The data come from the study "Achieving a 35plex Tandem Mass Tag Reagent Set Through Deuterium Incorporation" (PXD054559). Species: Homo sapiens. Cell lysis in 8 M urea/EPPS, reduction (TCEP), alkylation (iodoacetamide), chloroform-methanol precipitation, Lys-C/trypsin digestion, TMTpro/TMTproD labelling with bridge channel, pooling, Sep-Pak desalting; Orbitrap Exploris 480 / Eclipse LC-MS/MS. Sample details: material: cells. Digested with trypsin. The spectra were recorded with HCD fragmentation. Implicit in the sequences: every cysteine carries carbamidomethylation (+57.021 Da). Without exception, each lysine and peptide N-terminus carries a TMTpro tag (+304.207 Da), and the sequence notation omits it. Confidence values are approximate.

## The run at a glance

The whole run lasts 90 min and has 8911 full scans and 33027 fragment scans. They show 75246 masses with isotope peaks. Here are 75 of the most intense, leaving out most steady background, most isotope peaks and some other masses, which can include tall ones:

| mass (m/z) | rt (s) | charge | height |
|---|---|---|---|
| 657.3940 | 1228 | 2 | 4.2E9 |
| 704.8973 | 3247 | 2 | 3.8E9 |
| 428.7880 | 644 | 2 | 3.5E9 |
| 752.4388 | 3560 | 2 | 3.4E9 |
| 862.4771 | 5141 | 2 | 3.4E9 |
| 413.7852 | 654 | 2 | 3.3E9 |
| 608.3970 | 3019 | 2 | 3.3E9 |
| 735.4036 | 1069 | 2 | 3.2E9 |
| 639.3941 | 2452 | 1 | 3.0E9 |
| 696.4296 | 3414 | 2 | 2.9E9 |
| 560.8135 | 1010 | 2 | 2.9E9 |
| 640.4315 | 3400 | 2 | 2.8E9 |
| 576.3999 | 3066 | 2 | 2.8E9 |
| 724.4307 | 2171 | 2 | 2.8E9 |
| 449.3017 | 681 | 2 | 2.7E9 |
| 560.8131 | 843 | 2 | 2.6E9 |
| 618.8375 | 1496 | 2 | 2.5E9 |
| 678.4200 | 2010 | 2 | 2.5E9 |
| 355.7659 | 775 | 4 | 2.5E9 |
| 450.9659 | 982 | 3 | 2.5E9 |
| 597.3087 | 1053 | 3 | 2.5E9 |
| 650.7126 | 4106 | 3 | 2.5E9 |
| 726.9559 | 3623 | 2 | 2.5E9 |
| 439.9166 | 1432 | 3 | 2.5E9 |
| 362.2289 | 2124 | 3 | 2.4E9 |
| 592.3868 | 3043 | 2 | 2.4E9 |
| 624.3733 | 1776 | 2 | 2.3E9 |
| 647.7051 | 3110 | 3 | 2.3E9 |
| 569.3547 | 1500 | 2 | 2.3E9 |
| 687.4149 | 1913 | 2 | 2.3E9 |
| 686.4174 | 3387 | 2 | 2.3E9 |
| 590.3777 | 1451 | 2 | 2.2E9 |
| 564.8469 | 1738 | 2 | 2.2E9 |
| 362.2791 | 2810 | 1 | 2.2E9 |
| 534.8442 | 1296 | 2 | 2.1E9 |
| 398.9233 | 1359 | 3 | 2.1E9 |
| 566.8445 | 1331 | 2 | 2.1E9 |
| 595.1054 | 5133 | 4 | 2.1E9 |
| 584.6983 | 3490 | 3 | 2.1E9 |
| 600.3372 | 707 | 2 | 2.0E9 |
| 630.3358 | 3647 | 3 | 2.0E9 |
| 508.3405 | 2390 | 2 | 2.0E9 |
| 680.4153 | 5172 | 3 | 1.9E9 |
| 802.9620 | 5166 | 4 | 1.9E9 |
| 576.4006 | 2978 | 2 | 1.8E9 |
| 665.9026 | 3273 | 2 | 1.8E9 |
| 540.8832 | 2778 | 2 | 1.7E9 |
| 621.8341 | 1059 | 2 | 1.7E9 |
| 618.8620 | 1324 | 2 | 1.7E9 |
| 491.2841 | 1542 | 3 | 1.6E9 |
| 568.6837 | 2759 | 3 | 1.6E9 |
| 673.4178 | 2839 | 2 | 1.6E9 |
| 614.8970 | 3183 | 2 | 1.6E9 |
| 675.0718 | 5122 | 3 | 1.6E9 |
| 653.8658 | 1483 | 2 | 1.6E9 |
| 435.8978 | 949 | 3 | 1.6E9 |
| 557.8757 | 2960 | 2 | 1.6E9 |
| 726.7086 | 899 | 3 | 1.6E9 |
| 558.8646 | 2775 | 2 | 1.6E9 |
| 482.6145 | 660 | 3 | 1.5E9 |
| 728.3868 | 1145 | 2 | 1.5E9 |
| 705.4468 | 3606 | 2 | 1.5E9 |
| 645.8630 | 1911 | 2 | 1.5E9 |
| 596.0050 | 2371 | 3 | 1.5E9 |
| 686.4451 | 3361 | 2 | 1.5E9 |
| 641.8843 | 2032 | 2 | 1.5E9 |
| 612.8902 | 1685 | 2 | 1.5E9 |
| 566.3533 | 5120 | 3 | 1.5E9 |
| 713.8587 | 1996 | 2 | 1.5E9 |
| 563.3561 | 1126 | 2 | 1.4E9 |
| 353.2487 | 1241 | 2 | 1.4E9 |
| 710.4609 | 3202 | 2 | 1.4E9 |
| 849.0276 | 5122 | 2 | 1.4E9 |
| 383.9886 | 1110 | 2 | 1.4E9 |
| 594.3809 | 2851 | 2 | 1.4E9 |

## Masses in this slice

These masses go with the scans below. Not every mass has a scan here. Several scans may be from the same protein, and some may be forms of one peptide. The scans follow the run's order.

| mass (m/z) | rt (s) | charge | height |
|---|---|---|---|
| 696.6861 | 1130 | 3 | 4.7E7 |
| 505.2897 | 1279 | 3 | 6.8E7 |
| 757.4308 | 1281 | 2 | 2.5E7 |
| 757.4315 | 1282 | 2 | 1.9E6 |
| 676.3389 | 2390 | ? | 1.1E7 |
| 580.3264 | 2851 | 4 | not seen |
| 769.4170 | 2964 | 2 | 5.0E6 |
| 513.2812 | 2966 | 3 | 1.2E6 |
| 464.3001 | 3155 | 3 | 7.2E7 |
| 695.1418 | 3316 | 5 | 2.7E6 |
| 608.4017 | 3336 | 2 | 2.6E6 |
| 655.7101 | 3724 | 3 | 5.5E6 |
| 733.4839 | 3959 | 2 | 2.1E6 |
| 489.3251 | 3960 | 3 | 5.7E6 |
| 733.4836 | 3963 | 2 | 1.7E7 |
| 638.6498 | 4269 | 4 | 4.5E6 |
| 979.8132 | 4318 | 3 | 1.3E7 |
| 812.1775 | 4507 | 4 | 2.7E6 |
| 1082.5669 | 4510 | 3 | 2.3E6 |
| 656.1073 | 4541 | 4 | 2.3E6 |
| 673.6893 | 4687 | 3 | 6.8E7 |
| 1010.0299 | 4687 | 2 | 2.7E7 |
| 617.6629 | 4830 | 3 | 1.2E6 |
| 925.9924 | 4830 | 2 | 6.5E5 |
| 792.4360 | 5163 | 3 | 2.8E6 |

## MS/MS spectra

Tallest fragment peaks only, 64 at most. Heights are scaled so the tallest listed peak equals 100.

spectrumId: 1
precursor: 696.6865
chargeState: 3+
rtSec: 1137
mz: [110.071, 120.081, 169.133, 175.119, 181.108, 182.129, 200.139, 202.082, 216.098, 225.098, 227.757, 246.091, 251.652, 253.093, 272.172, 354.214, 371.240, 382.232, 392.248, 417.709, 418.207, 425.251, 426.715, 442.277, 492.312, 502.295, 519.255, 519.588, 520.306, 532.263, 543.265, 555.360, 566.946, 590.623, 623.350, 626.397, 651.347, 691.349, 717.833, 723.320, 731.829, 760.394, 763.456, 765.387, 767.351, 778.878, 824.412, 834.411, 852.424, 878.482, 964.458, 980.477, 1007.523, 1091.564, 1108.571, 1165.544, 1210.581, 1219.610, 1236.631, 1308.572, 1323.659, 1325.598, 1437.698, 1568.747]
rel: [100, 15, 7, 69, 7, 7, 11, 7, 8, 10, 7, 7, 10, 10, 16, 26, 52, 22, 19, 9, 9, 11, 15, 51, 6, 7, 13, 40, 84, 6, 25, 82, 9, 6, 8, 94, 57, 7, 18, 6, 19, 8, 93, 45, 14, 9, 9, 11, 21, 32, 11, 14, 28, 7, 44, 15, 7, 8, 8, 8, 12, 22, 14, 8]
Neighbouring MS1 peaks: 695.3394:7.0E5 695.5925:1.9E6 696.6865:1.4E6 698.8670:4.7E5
Interpreted peaks: 110.071 is Imm-H, 175.119 is y1, 202.082 is internal-NS, 216.098 is internal-SQ, 225.098 is internal-DH-28, 246.091 is internal-MN, 253.093 is internal-DH, 354.214 is y3-17, 371.240 is y3, 382.232 is y7(2+), 392.248 is b1, 425.251 is y4-17, 442.277 is y4, 492.312 is a2, 502.295 is b2-18, 520.306 is b2, 555.360 is y5, 623.350 is a3, 626.397 is y6, 651.347 is b3, 723.320 is b10-17(2+), 731.829 is b10(2+), 763.456 is y7, 765.387 is b4, 767.351 is b11(2+), 834.411 is b5-18, 852.424 is b5, 878.482 is y8, 980.477 is b6, 1007.523 is y9, 1108.571 is y10, 1219.610 is y11-17, 1236.631 is y11, 1308.572 is b9-17, 1323.659 is y12, 1325.598 is b9, 1437.698 is y13, 1568.747 is y14
First choice: SQMNSQTEDHALAPVR
Estimated confidence: 0.99

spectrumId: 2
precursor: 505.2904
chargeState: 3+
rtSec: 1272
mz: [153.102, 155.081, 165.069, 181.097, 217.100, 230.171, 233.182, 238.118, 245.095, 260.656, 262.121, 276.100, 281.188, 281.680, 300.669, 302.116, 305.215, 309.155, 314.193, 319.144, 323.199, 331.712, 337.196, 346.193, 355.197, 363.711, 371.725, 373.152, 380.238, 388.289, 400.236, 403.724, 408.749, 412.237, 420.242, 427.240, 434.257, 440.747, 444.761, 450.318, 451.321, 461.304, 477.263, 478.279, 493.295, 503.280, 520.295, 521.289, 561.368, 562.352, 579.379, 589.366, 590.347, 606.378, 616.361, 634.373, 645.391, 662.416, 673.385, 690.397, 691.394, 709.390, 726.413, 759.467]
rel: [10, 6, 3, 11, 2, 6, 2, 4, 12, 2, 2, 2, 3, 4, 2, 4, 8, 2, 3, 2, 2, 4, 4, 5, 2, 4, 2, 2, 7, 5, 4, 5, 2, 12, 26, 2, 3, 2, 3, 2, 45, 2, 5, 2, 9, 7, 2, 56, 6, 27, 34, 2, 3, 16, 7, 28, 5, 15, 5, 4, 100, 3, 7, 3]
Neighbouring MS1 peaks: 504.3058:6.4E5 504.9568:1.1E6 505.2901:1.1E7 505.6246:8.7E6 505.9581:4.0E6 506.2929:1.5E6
Interpreted peaks: 155.081 is internal-GP, 217.100 is internal-PM[Oxidation]-28, 245.095 is internal-PM[Oxidation], 276.100 is internal-M[Oxidation]Q, 281.680 is y2-17(2+), 302.116 is internal-GPM[Oxidation], 305.215 is whole tag, 331.712 is y3-64(2+), 355.197 is y3-17(2+), 363.711 is y3(2+), 373.152 is internal-PM[Oxidation]Q, 380.238 is y4-64(2+), 403.724 is y4-17(2+), 408.749 is y5-64(2+), 412.237 is y4(2+), 420.242 is b1, 440.747 is y5(2+), 451.321 is y1, 493.295 is a2, 503.280 is b2-18, 521.289 is b2, 561.368 is y2-18, 562.352 is y2-17, 579.379 is y2, 606.378 is a3, 616.361 is b3-18, 634.373 is b3, 662.416 is y3-64, 673.385 is b4-18, 691.394 is b4, 709.390 is y3-17, 726.413 is y3, 759.467 is y4-64
First choice: DTLGPM[Oxidation]QK
Estimated confidence: 0.99

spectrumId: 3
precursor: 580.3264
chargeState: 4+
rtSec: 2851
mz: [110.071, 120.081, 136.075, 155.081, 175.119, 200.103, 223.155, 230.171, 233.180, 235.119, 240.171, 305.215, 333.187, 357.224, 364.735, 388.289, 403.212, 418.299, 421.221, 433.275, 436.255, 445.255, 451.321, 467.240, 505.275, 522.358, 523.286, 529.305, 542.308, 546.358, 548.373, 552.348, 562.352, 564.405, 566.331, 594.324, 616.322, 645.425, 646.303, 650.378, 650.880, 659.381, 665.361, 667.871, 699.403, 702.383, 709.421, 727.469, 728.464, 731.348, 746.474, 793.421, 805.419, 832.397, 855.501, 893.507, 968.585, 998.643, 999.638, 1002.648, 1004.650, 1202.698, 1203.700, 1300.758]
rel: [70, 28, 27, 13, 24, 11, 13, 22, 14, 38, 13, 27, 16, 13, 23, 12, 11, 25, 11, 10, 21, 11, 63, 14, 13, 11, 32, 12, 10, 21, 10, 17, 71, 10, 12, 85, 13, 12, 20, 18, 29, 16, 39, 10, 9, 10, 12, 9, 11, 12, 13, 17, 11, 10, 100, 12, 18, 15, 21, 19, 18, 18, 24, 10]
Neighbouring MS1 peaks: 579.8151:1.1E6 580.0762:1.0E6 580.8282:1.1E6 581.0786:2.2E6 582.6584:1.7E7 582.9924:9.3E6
Interpreted peaks: 110.071 is Imm-H, 175.119 is y1, 305.215 is whole tag, 333.187 is y3, 436.255 is b1, 445.255 is internal-PPHI, 505.275 is b2-18, 523.286 is b2, 542.308 is internal-PPPHI, 566.331 is a3, 594.324 is b3, 650.378 is y12(2+), 650.880 is y12(2+) 13C, 659.381 is y6, 665.361 is b4, 793.421 is b5, 855.501 is y8, 968.585 is y9, 1202.698 is y11, 1203.700 is y11 13C
First choice: MSAAQQPPPHIPVQVVGTR at M+1
Estimated confidence: 0.99

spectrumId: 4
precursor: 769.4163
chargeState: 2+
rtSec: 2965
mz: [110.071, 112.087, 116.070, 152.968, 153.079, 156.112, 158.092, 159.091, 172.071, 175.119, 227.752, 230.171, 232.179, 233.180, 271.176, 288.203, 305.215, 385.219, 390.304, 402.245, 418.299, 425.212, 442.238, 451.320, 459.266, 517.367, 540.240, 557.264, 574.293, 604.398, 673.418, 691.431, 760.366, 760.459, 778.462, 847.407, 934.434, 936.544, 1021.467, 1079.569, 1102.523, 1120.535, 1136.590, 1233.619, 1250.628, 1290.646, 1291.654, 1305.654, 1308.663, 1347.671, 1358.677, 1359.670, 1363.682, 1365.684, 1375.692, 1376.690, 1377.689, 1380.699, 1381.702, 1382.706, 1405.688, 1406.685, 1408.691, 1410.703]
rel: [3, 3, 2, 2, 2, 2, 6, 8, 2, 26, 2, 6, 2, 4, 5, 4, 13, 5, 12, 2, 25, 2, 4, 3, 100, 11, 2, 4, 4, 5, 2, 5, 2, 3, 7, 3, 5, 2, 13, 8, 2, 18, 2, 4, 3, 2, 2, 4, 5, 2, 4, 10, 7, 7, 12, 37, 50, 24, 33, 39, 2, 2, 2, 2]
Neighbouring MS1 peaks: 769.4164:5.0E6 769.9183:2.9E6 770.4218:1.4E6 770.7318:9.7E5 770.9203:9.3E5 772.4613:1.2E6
Interpreted peaks: 112.087 is Imm-R-17, 158.092 is y1-17, 159.091 is Imm-W, 172.071 is internal-GN, 175.119 is y1, 271.176 is y2-17, 288.203 is y2, 305.215 is whole tag, 385.219 is y3-17, 390.304 is a1, 402.245 is y3, 418.299 is b1, 442.238 is y4-17, 459.266 is y4, 517.367 is b2, 557.264 is y5-17, 574.293 is y5, 604.398 is b3, 673.418 is b4-18, 691.431 is b4, 760.366 is y6, 778.462 is b5, 847.407 is y7, 934.434 is y8, 1021.467 is y9, 1079.569 is b7, 1102.523 is y10-18, 1120.535 is y10, 1136.590 is b8, 1250.628 is b9
First choice: IVSSSWDGNLR
Estimated confidence: 0.99

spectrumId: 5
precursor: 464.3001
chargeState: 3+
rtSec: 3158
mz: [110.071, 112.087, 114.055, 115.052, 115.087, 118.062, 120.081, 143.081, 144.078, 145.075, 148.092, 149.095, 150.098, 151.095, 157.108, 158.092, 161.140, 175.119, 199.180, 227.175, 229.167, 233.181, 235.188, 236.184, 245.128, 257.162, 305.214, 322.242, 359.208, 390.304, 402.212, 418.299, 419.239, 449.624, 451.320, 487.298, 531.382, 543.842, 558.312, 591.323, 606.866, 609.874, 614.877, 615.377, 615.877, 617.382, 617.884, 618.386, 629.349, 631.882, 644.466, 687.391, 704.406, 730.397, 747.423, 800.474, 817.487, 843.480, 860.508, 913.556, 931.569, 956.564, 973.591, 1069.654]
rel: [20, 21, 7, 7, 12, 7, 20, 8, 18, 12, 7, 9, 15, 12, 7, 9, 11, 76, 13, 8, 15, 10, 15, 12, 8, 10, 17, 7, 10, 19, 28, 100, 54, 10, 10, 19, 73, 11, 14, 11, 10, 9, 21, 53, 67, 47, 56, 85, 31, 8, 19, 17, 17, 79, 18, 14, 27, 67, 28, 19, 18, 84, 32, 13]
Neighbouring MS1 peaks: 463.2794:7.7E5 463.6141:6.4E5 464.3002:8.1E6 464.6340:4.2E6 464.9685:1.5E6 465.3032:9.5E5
Interpreted peaks: 112.087 is Imm-R-17, 120.081 is Imm-F, 157.108 is y1-18, 158.092 is y1-17, 175.119 is y1, 199.180 is internal-IL-28, 227.175 is internal-IL, 245.128 is internal-PF, 305.214 is whole tag, 390.304 is a1, 402.212 is y3-17, 418.299 is b1, 419.239 is y3, 487.298 is y8(2+), 531.382 is b2, 558.312 is y4-17, 629.349 is y5-17, 644.466 is b3, 730.397 is y6-17, 747.423 is y6, 843.480 is y7-17, 860.508 is y7, 956.564 is y8-17, 973.591 is y8
First choice: IILTARPFR
Estimated confidence: 0.99

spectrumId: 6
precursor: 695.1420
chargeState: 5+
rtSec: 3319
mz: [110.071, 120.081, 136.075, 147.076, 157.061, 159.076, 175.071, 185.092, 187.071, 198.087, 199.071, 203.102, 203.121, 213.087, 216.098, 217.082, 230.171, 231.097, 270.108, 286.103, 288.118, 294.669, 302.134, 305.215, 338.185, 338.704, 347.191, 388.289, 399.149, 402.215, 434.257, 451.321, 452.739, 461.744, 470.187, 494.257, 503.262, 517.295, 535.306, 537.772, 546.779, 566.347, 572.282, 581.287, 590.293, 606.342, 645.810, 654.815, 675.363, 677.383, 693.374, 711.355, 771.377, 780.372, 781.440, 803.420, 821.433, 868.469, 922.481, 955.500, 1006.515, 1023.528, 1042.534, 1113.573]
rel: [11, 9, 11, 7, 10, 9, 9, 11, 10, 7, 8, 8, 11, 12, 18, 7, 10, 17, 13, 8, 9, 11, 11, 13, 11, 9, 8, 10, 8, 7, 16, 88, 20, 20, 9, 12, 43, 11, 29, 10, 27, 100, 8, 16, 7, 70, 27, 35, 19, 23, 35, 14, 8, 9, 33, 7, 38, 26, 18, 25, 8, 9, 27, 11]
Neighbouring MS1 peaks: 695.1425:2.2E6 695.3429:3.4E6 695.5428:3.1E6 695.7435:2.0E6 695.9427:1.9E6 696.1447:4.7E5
Interpreted peaks: 147.076 is internal-SS-28, 157.061 is internal-SS-18, 159.076 is internal-AS, 175.071 is internal-SS, 185.092 is internal-TT-18, 187.071 is internal-GE, 198.087 is internal-SQ-18, 199.071 is internal-SE-18, 203.102 is internal-TT, 213.087 is internal-ET-18, 216.098 is internal-SQ, 217.082 is internal-SE, 231.097 is internal-ET, 270.108 is internal-GET-18, 288.118 is internal-GET, 302.134 is internal-TEA, 305.215 is whole tag, 338.704 is y3-18(2+), 434.257 is b1, 451.321 is y1, 517.295 is b2-18, 535.306 is b2, 566.347 is y2, 606.342 is b3, 675.363 is b4-18, 677.383 is y3-17, 693.374 is b4, 781.440 is y4, 803.420 is b5-18, 821.433 is b5, 868.469 is y5, 922.481 is b6, 955.500 is y6, 1023.528 is b7, 1042.534 is y7, 1113.573 is y8
First choice: ETASQTTSSEISSVMVGETEASSSSQDK
Estimated confidence: 0.99

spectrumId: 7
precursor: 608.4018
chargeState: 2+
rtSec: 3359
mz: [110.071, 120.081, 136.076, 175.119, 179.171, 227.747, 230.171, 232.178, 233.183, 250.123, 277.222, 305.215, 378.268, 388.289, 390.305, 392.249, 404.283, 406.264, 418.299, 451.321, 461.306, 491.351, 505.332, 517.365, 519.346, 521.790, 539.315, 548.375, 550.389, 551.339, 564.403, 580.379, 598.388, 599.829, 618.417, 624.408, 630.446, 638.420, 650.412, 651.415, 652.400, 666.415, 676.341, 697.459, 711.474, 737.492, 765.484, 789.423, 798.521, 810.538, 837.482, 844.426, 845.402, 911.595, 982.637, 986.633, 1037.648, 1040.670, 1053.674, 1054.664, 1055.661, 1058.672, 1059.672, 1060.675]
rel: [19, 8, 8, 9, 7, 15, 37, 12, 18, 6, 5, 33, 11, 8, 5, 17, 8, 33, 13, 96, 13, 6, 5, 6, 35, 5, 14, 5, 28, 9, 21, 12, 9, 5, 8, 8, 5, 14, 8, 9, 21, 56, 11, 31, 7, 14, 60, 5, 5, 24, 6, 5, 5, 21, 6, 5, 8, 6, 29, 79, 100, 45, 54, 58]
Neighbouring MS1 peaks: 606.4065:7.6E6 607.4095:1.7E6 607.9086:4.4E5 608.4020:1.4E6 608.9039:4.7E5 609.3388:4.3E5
Interpreted peaks: nothing assigned
First choice: no confident match

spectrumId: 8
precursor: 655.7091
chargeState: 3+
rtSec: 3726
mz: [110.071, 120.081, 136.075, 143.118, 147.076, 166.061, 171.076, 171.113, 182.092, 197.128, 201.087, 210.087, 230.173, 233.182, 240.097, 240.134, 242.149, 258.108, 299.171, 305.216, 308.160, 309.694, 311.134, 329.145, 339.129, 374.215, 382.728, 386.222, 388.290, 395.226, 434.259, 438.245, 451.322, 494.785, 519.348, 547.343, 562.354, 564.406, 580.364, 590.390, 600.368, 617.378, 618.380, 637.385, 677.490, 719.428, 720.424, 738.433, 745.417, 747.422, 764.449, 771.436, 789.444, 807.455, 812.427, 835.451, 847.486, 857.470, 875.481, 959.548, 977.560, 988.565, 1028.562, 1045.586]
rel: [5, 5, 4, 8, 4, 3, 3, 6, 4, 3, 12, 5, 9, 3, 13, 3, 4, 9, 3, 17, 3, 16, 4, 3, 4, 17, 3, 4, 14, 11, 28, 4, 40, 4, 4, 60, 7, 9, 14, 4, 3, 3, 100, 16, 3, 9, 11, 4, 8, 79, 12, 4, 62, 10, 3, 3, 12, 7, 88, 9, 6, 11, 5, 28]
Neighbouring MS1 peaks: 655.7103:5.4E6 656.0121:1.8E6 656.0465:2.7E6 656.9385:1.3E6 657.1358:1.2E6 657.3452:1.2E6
Interpreted peaks: 143.118 is internal-LG-28, 171.076 is internal-S[Dehydrated]T, 171.113 is internal-LG, 201.087 is internal-AE, 240.097 is internal-EQ-18, 240.134 is internal-GLS[Dehydrated], 242.149 is internal-QL, 258.108 is internal-EQ, 299.171 is internal-QLG, 305.216 is whole tag, 311.134 is internal-AEQ-18, 329.145 is internal-AEQ, 395.226 is y5-18(2+), 434.259 is b1, 451.322 is y1, 519.348 is a2, 547.343 is b2, 562.354 is y2-18, 580.364 is y2, 590.390 is a3, 600.368 is b3-18, 618.380 is b3, 637.385 is y3, 719.428 is a4, 720.424 is y4-18, 738.433 is y4, 747.422 is b4, 789.444 is y5-18, 807.455 is y5, 847.486 is a5, 857.470 is b5-18, 875.481 is b5, 959.548 is y7-18, 977.560 is y7, 988.565 is b6, 1028.562 is b7-17, 1045.586 is b7
First choice: ELAEQLGLS[Dehydrated]TGEK
Estimated confidence: 0.75
Other possibilities: ELAEQLGLST[Dehydrated]GEK (0.15)
Same sequence; the site is what is uncertain.

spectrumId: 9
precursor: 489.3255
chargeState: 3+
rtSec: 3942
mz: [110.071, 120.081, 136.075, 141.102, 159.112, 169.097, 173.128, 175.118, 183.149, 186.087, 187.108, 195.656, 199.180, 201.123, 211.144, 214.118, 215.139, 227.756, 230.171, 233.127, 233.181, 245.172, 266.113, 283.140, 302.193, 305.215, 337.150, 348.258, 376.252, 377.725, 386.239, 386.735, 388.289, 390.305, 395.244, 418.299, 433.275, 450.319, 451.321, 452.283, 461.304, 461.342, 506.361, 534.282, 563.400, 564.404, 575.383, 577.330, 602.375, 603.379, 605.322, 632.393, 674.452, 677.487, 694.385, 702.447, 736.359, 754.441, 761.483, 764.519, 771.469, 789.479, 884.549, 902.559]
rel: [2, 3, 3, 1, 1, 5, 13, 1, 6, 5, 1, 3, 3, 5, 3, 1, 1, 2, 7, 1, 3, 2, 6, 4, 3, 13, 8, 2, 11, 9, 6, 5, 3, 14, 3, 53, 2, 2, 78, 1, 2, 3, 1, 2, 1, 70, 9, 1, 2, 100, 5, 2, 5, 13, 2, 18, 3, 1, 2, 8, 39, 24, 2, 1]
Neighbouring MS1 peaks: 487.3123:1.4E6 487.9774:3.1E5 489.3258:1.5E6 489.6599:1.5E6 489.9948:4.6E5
Interpreted peaks: 159.112 is internal-VS-28, 169.097 is internal-VS-18, 173.128 is internal-SI-28, 186.087 is internal-AN, 187.108 is internal-VS, 201.123 is internal-SI, 214.118 is internal-NV, 305.215 is whole tag, 390.305 is a1, 418.299 is b1, 451.321 is y1, 461.342 is a2, 564.404 is y2, 575.383 is a3, 603.379 is b3, 674.452 is a4, 677.487 is y3, 702.447 is b4, 761.483 is a5, 764.519 is y4, 771.469 is b5-18, 789.479 is b5, 884.549 is b6-18, 902.559 is b6
First choice: IANVSILK
Estimated confidence: 0.99

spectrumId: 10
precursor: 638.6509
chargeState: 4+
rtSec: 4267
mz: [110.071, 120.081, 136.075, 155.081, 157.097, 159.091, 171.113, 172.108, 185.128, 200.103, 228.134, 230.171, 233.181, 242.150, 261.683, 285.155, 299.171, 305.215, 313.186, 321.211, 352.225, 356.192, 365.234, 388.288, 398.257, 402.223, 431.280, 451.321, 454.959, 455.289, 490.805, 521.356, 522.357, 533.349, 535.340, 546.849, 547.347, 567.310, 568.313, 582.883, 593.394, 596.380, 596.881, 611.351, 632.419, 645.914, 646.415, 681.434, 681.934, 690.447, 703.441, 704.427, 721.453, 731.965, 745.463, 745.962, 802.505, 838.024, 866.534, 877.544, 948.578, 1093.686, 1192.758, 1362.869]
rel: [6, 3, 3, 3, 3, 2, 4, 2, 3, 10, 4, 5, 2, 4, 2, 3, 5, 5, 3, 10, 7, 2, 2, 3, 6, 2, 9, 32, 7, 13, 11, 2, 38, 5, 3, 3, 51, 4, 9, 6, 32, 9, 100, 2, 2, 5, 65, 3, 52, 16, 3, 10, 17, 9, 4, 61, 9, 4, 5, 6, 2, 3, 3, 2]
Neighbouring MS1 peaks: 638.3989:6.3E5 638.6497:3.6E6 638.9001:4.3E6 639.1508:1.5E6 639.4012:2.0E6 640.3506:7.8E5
Interpreted peaks: 157.097 is internal-GV, 171.113 is internal-VA, 172.108 is internal-AQ-28, 185.128 is internal-AL, 200.103 is internal-AQ, 228.134 is internal-VQ, 242.150 is internal-QL, 261.683 is y2(2+), 285.155 is internal-GVQ, 299.171 is internal-VAQ, 305.215 is whole tag, 313.186 is internal-AQL, 356.192 is internal-AGVQ, 451.321 is y1, 455.289 is b3(2+), 490.805 is b4(2+), 522.357 is y2, 547.347 is b5(2+), 593.394 is y3, 596.881 is b6(2+), 646.415 is b7(2+), 681.934 is b8(2+), 703.441 is y4-18, 704.427 is y4-17, 721.453 is y4, 745.962 is b9(2+), 802.505 is b10(2+), 838.024 is b11(2+), 866.534 is b12(2+), 877.544 is y6, 948.578 is y7, 1093.686 is b5, 1192.758 is b6, 1362.869 is b8
First choice: KGDALVVAQLAGVQAAK
Estimated confidence: 0.99

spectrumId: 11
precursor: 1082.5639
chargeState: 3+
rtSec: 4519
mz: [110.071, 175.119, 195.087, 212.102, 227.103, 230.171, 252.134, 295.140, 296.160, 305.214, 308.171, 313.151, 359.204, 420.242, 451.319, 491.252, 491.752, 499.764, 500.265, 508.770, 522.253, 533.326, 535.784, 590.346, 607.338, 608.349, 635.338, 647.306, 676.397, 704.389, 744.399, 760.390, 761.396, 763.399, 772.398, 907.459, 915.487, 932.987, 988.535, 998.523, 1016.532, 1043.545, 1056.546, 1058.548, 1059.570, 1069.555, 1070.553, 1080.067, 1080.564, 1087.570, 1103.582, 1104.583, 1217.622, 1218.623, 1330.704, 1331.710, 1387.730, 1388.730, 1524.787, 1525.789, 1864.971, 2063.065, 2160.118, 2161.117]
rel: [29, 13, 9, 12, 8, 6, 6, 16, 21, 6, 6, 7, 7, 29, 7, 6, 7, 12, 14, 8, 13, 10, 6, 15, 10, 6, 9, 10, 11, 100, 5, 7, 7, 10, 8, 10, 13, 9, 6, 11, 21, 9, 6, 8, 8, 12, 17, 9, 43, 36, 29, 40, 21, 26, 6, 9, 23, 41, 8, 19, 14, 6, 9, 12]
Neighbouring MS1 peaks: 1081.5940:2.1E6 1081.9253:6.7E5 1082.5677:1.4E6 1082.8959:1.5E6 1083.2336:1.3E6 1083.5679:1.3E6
Interpreted peaks: 110.071 is Imm-H, 175.119 is y1, 195.087 is internal-HG, 212.102 is internal-NP, 227.103 is internal-PE, 295.140 is internal-PNT-18, 296.160 is internal-PPT, 305.214 is whole tag, 308.171 is internal-LHG, 313.151 is internal-PNT, 359.204 is y3, 420.242 is b1, 522.253 is internal-PPTPE, 533.326 is b2, 590.346 is b3, 635.338 is internal-PPTPEL, 647.306 is y6, 676.397 is a4, 704.389 is b4, 760.390 is y7, 907.459 is y8, 915.487 is b6, 988.535 is a7, 998.523 is b7-18, 1016.532 is b7, 1059.570 is a8, 1069.555 is b8-18, 1070.553 is b8-17, 1080.067 is y20(2+), 1087.570 is b8, 1103.582 is y10, 1104.583 is y10 13C, 1217.622 is y11, 1218.623 is y11 13C, 1330.704 is y12, 1331.710 is y12 13C, 1387.730 is y13, 1524.787 is y14
First choice: DLGNPNTAPPTPELHGINPVFLSSNPSR
Estimated confidence: 0.99

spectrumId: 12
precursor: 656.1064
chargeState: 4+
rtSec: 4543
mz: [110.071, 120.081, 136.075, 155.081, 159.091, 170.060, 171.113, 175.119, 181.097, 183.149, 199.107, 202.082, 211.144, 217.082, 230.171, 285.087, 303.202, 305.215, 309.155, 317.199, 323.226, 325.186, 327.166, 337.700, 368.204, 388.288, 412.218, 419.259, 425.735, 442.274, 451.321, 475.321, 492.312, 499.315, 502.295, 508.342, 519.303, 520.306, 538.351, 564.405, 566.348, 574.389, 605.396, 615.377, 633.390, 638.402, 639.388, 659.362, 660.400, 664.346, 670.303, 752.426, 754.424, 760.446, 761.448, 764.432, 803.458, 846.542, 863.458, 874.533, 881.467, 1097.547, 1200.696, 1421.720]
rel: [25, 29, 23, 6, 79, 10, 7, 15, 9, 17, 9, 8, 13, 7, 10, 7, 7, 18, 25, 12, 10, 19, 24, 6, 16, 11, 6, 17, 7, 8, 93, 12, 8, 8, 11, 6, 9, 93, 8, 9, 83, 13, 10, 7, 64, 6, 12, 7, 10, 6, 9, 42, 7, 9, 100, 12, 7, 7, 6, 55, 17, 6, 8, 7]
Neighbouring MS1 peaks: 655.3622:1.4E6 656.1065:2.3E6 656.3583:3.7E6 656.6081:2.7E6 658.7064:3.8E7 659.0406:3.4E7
Interpreted peaks: 159.091 is Imm-W, 171.113 is internal-PT-28, 181.097 is internal-PT-18, 183.149 is internal-LP-28, 199.107 is internal-PT, 202.082 is internal-NS, 211.144 is internal-LP, 217.082 is internal-SE, 305.215 is whole tag, 309.155 is internal-PTQ-18, 325.186 is internal-PLN, 327.166 is internal-PTQ, 368.204 is y3-17(2+), 412.218 is internal-PLNS, 419.259 is b1, 451.321 is y1, 492.312 is a2, 502.295 is b2-18, 520.306 is b2, 566.348 is y2, 605.396 is a3, 615.377 is b3-18, 633.390 is b3, 670.303 is internal-PLNSEE, 752.426 is y3, 761.448 is b4, 846.542 is a5, 863.458 is y4-18, 874.533 is b5, 881.467 is y4, 1097.547 is y6, 1200.696 is b8, 1421.720 is y9
First choice: NTIQLPTQPLNSEEWDK
Estimated confidence: 0.99

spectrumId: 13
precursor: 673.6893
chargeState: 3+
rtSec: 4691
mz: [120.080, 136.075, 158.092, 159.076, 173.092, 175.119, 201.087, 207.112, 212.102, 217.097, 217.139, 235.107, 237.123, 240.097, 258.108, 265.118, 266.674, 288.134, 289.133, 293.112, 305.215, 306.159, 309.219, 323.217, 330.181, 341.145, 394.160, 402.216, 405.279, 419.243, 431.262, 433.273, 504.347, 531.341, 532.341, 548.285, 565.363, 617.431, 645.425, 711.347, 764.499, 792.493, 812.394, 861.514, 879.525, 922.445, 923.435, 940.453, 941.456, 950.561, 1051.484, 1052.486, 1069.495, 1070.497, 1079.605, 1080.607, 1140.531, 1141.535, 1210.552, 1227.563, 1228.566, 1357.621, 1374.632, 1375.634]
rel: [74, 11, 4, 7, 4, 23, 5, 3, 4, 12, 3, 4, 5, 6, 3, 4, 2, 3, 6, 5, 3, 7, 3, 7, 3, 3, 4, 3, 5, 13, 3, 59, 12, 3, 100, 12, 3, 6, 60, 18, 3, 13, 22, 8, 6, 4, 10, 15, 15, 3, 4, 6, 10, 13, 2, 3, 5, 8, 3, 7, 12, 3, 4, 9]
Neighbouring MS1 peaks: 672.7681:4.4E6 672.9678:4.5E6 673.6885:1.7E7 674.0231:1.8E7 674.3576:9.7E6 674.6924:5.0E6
Interpreted peaks: 120.080 is Imm-F, 136.075 is Imm-Y, 158.092 is y1-17, 159.076 is internal-SA, 173.092 is internal-AE-28, 175.119 is y1, 201.087 is internal-AE, 207.112 is internal-FS-28, 217.097 is internal-FS-18, 235.107 is internal-FS, 237.123 is internal-TY-28, 240.097 is internal-EQ-18, 258.108 is internal-EQ, 265.118 is internal-TY, 289.133 is y2-17, 293.112 is internal-YE, 305.215 is whole tag, 306.159 is y2, 394.160 is internal-TYE, 402.216 is y3-17, 405.279 is a1, 419.243 is y3, 433.273 is b1, 504.347 is a2, 532.341 is b2, 548.285 is y4, 617.431 is a3, 645.425 is b3, 711.347 is y5, 764.499 is a4, 792.493 is b4, 812.394 is y6, 861.514 is b5-18, 879.525 is b5, 922.445 is y7-18, 923.435 is y7-17, 940.453 is y7, 941.456 is y7 13C, 950.561 is b6, 1051.484 is y8-18, 1069.495 is y8, 1070.497 is y8 13C, 1079.605 is b7, 1080.607 is b7 13C, 1140.531 is y9, 1227.563 is y10, 1374.632 is y11
First choice: QVIFSAEQTYELMR
Estimated confidence: 0.99

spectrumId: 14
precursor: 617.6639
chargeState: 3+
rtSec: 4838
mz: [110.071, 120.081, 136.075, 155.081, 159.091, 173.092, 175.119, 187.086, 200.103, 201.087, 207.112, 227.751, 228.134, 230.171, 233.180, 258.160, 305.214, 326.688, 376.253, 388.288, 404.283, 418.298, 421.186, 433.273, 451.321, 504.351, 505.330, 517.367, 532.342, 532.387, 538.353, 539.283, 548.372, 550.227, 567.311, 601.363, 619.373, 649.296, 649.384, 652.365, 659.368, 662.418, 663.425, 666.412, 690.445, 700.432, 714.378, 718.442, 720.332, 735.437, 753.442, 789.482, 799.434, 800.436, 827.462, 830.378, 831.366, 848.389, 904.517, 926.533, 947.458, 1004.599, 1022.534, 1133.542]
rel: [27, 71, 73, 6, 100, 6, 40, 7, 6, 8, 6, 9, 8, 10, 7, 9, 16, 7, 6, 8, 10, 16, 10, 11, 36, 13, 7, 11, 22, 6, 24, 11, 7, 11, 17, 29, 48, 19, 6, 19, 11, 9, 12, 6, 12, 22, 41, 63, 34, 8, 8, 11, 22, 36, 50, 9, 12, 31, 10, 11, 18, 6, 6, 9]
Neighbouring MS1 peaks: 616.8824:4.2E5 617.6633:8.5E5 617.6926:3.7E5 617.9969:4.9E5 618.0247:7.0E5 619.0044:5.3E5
Interpreted peaks: 159.091 is Imm-W, 175.119 is y1, 200.103 is internal-QA, 228.134 is internal-VQ, 305.214 is whole tag, 376.253 is b1, 421.186 is y3, 433.273 is b2, 504.351 is a3, 532.342 is b3, 550.227 is y4, 601.363 is b4-18, 619.373 is b4, 649.296 is y5, 690.445 is a5, 700.432 is b5-18, 718.442 is b5, 720.332 is y6, 830.378 is y7-18, 831.366 is y7-17, 848.389 is y7, 904.517 is b6, 947.458 is y8, 1133.542 is y9
First choice: AGVSVWVQAVEMDR
Estimated confidence: 0.99
Probable co-eluting peptide: FDFLVATSQSK/3 at m/z 617.69, with 451.321 is y1, 538.353 is y2, 567.311 is b2, 666.412 is y3, 714.378 is b3, 753.442 is y4, 827.462 is b4, 926.533 is b5

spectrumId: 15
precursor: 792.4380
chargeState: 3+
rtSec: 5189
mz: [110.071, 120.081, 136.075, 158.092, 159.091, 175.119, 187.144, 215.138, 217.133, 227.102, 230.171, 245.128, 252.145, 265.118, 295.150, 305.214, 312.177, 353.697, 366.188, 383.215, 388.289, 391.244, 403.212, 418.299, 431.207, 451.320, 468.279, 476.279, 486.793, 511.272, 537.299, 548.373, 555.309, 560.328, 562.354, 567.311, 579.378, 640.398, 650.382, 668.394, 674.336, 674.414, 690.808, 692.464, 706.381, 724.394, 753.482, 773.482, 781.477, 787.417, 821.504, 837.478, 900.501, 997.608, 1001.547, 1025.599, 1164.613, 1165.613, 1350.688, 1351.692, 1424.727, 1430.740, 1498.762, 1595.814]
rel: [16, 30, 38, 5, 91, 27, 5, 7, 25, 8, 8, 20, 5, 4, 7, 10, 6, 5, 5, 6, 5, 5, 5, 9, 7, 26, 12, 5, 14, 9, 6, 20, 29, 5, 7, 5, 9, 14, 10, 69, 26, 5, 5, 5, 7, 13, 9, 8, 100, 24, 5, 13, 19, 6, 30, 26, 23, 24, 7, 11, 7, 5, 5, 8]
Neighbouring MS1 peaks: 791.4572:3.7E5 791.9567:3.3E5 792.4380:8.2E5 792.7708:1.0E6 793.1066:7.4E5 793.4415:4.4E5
Interpreted peaks: 110.071 is Imm-H, 120.081 is Imm-F, 136.075 is Imm-Y, 158.092 is y1-17, 159.091 is Imm-W, 175.119 is y1, 187.144 is internal-TL-28, 215.138 is internal-TL, 217.133 is internal-PF-28, 245.128 is internal-PF, 265.118 is internal-YT, 295.150 is y2-17, 305.214 is whole tag, 312.177 is y2, 366.188 is y3-17, 383.215 is y3, 431.207 is internal-PFW, 468.279 is b1, 511.272 is y4, 537.299 is b2-18, 555.309 is b2, 640.398 is a3, 650.382 is b3-18, 668.394 is b3, 674.336 is y5, 753.482 is a4, 781.477 is b4, 787.417 is y6, 900.501 is y7, 997.608 is a6, 1001.547 is y8, 1025.599 is b6, 1164.613 is y9, 1165.613 is y9 13C, 1350.688 is y10, 1351.692 is y10 13C
First choice: YSLLPFWYTLLYQAHR
Estimated confidence: 0.99

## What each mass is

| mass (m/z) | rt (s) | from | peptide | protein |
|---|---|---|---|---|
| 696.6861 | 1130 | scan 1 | SQMNSQTEDHALAPVR | PRORP |
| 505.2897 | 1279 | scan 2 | DTLGPM[Oxidation]QK | EIF3G |
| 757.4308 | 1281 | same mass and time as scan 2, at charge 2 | DTLGPM[Oxidation]QK | EIF3G |
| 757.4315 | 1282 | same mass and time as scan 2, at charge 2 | DTLGPM[Oxidation]QK | EIF3G |
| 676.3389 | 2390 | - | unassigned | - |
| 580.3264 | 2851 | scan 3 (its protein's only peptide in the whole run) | MSAAQQPPPHIPVQVVGTR at M+1 | PHC1 (rests on one peptide) |
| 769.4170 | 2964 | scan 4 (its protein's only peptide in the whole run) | IVSSSWDGNLR | DCAF11 (rests on one peptide) |
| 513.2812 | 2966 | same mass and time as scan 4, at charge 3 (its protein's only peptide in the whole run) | IVSSSWDGNLR | DCAF11 (rests on one peptide) |
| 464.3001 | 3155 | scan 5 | IILTARPFR | GANAB |
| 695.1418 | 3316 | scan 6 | ETASQTTSSEISSVMVGETEASSSSQDK | PPP4R2 |
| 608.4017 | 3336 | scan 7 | unassigned | - |
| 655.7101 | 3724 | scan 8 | ELAEQLGLS[Dehydrated]TGEK (site uncertain) | EIF3G |
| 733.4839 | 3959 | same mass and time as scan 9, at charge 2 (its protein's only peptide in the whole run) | IANVSILK | VPS33B (rests on one peptide) |
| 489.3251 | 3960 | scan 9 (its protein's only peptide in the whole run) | IANVSILK | VPS33B (rests on one peptide) |
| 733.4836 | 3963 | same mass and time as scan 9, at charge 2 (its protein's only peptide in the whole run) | IANVSILK | VPS33B (rests on one peptide) |
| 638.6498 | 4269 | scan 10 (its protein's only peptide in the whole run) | KGDALVVAQLAGVQAAK | MOCS1 (rests on one peptide) |
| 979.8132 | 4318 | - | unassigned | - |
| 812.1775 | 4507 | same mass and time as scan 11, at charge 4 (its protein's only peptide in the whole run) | DLGNPNTAPPTPELHGINPVFLSSNPSR | PHC1 (rests on one peptide) |
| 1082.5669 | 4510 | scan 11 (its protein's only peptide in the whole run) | DLGNPNTAPPTPELHGINPVFLSSNPSR | PHC1 (rests on one peptide) |
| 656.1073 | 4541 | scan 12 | NTIQLPTQPLNSEEWDK | PRORP |
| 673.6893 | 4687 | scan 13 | QVIFSAEQTYELMR | NUP85 |
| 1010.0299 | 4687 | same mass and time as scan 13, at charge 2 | QVIFSAEQTYELMR | NUP85 |
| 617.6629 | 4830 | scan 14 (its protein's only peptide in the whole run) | AGVSVWVQAVEMDR | STARD10 (rests on one peptide) |
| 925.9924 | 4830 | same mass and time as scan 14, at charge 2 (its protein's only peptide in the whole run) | AGVSVWVQAVEMDR | STARD10 (rests on one peptide) |
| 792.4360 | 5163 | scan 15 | YSLLPFWYTLLYQAHR | GANAB |

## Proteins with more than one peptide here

- Scans 1 and 12: 2 peptides of Mitochondrial ribonuclease P catalytic subunit (PRORP, O15091). These scans cover residues 94-126 of its 583 residues.
- Scans 2 and 8: 2 peptides of Eukaryotic translation initiation factor 3 subunit G (EIF3G, O75821). These scans cover residues 173-193 of its 320 residues.
- Scans 3 and 11: 2 peptides of Polyhomeotic-like protein 1 (PHC1, P78364). These scans cover residues 515-533 and 912-939 of its 1004 residues.
- Scans 5 and 15: 2 peptides of Neutral alpha-glucosidase AB (GANAB, Q14697). These scans cover residues 149-157 and 705-720 of its 944 residues.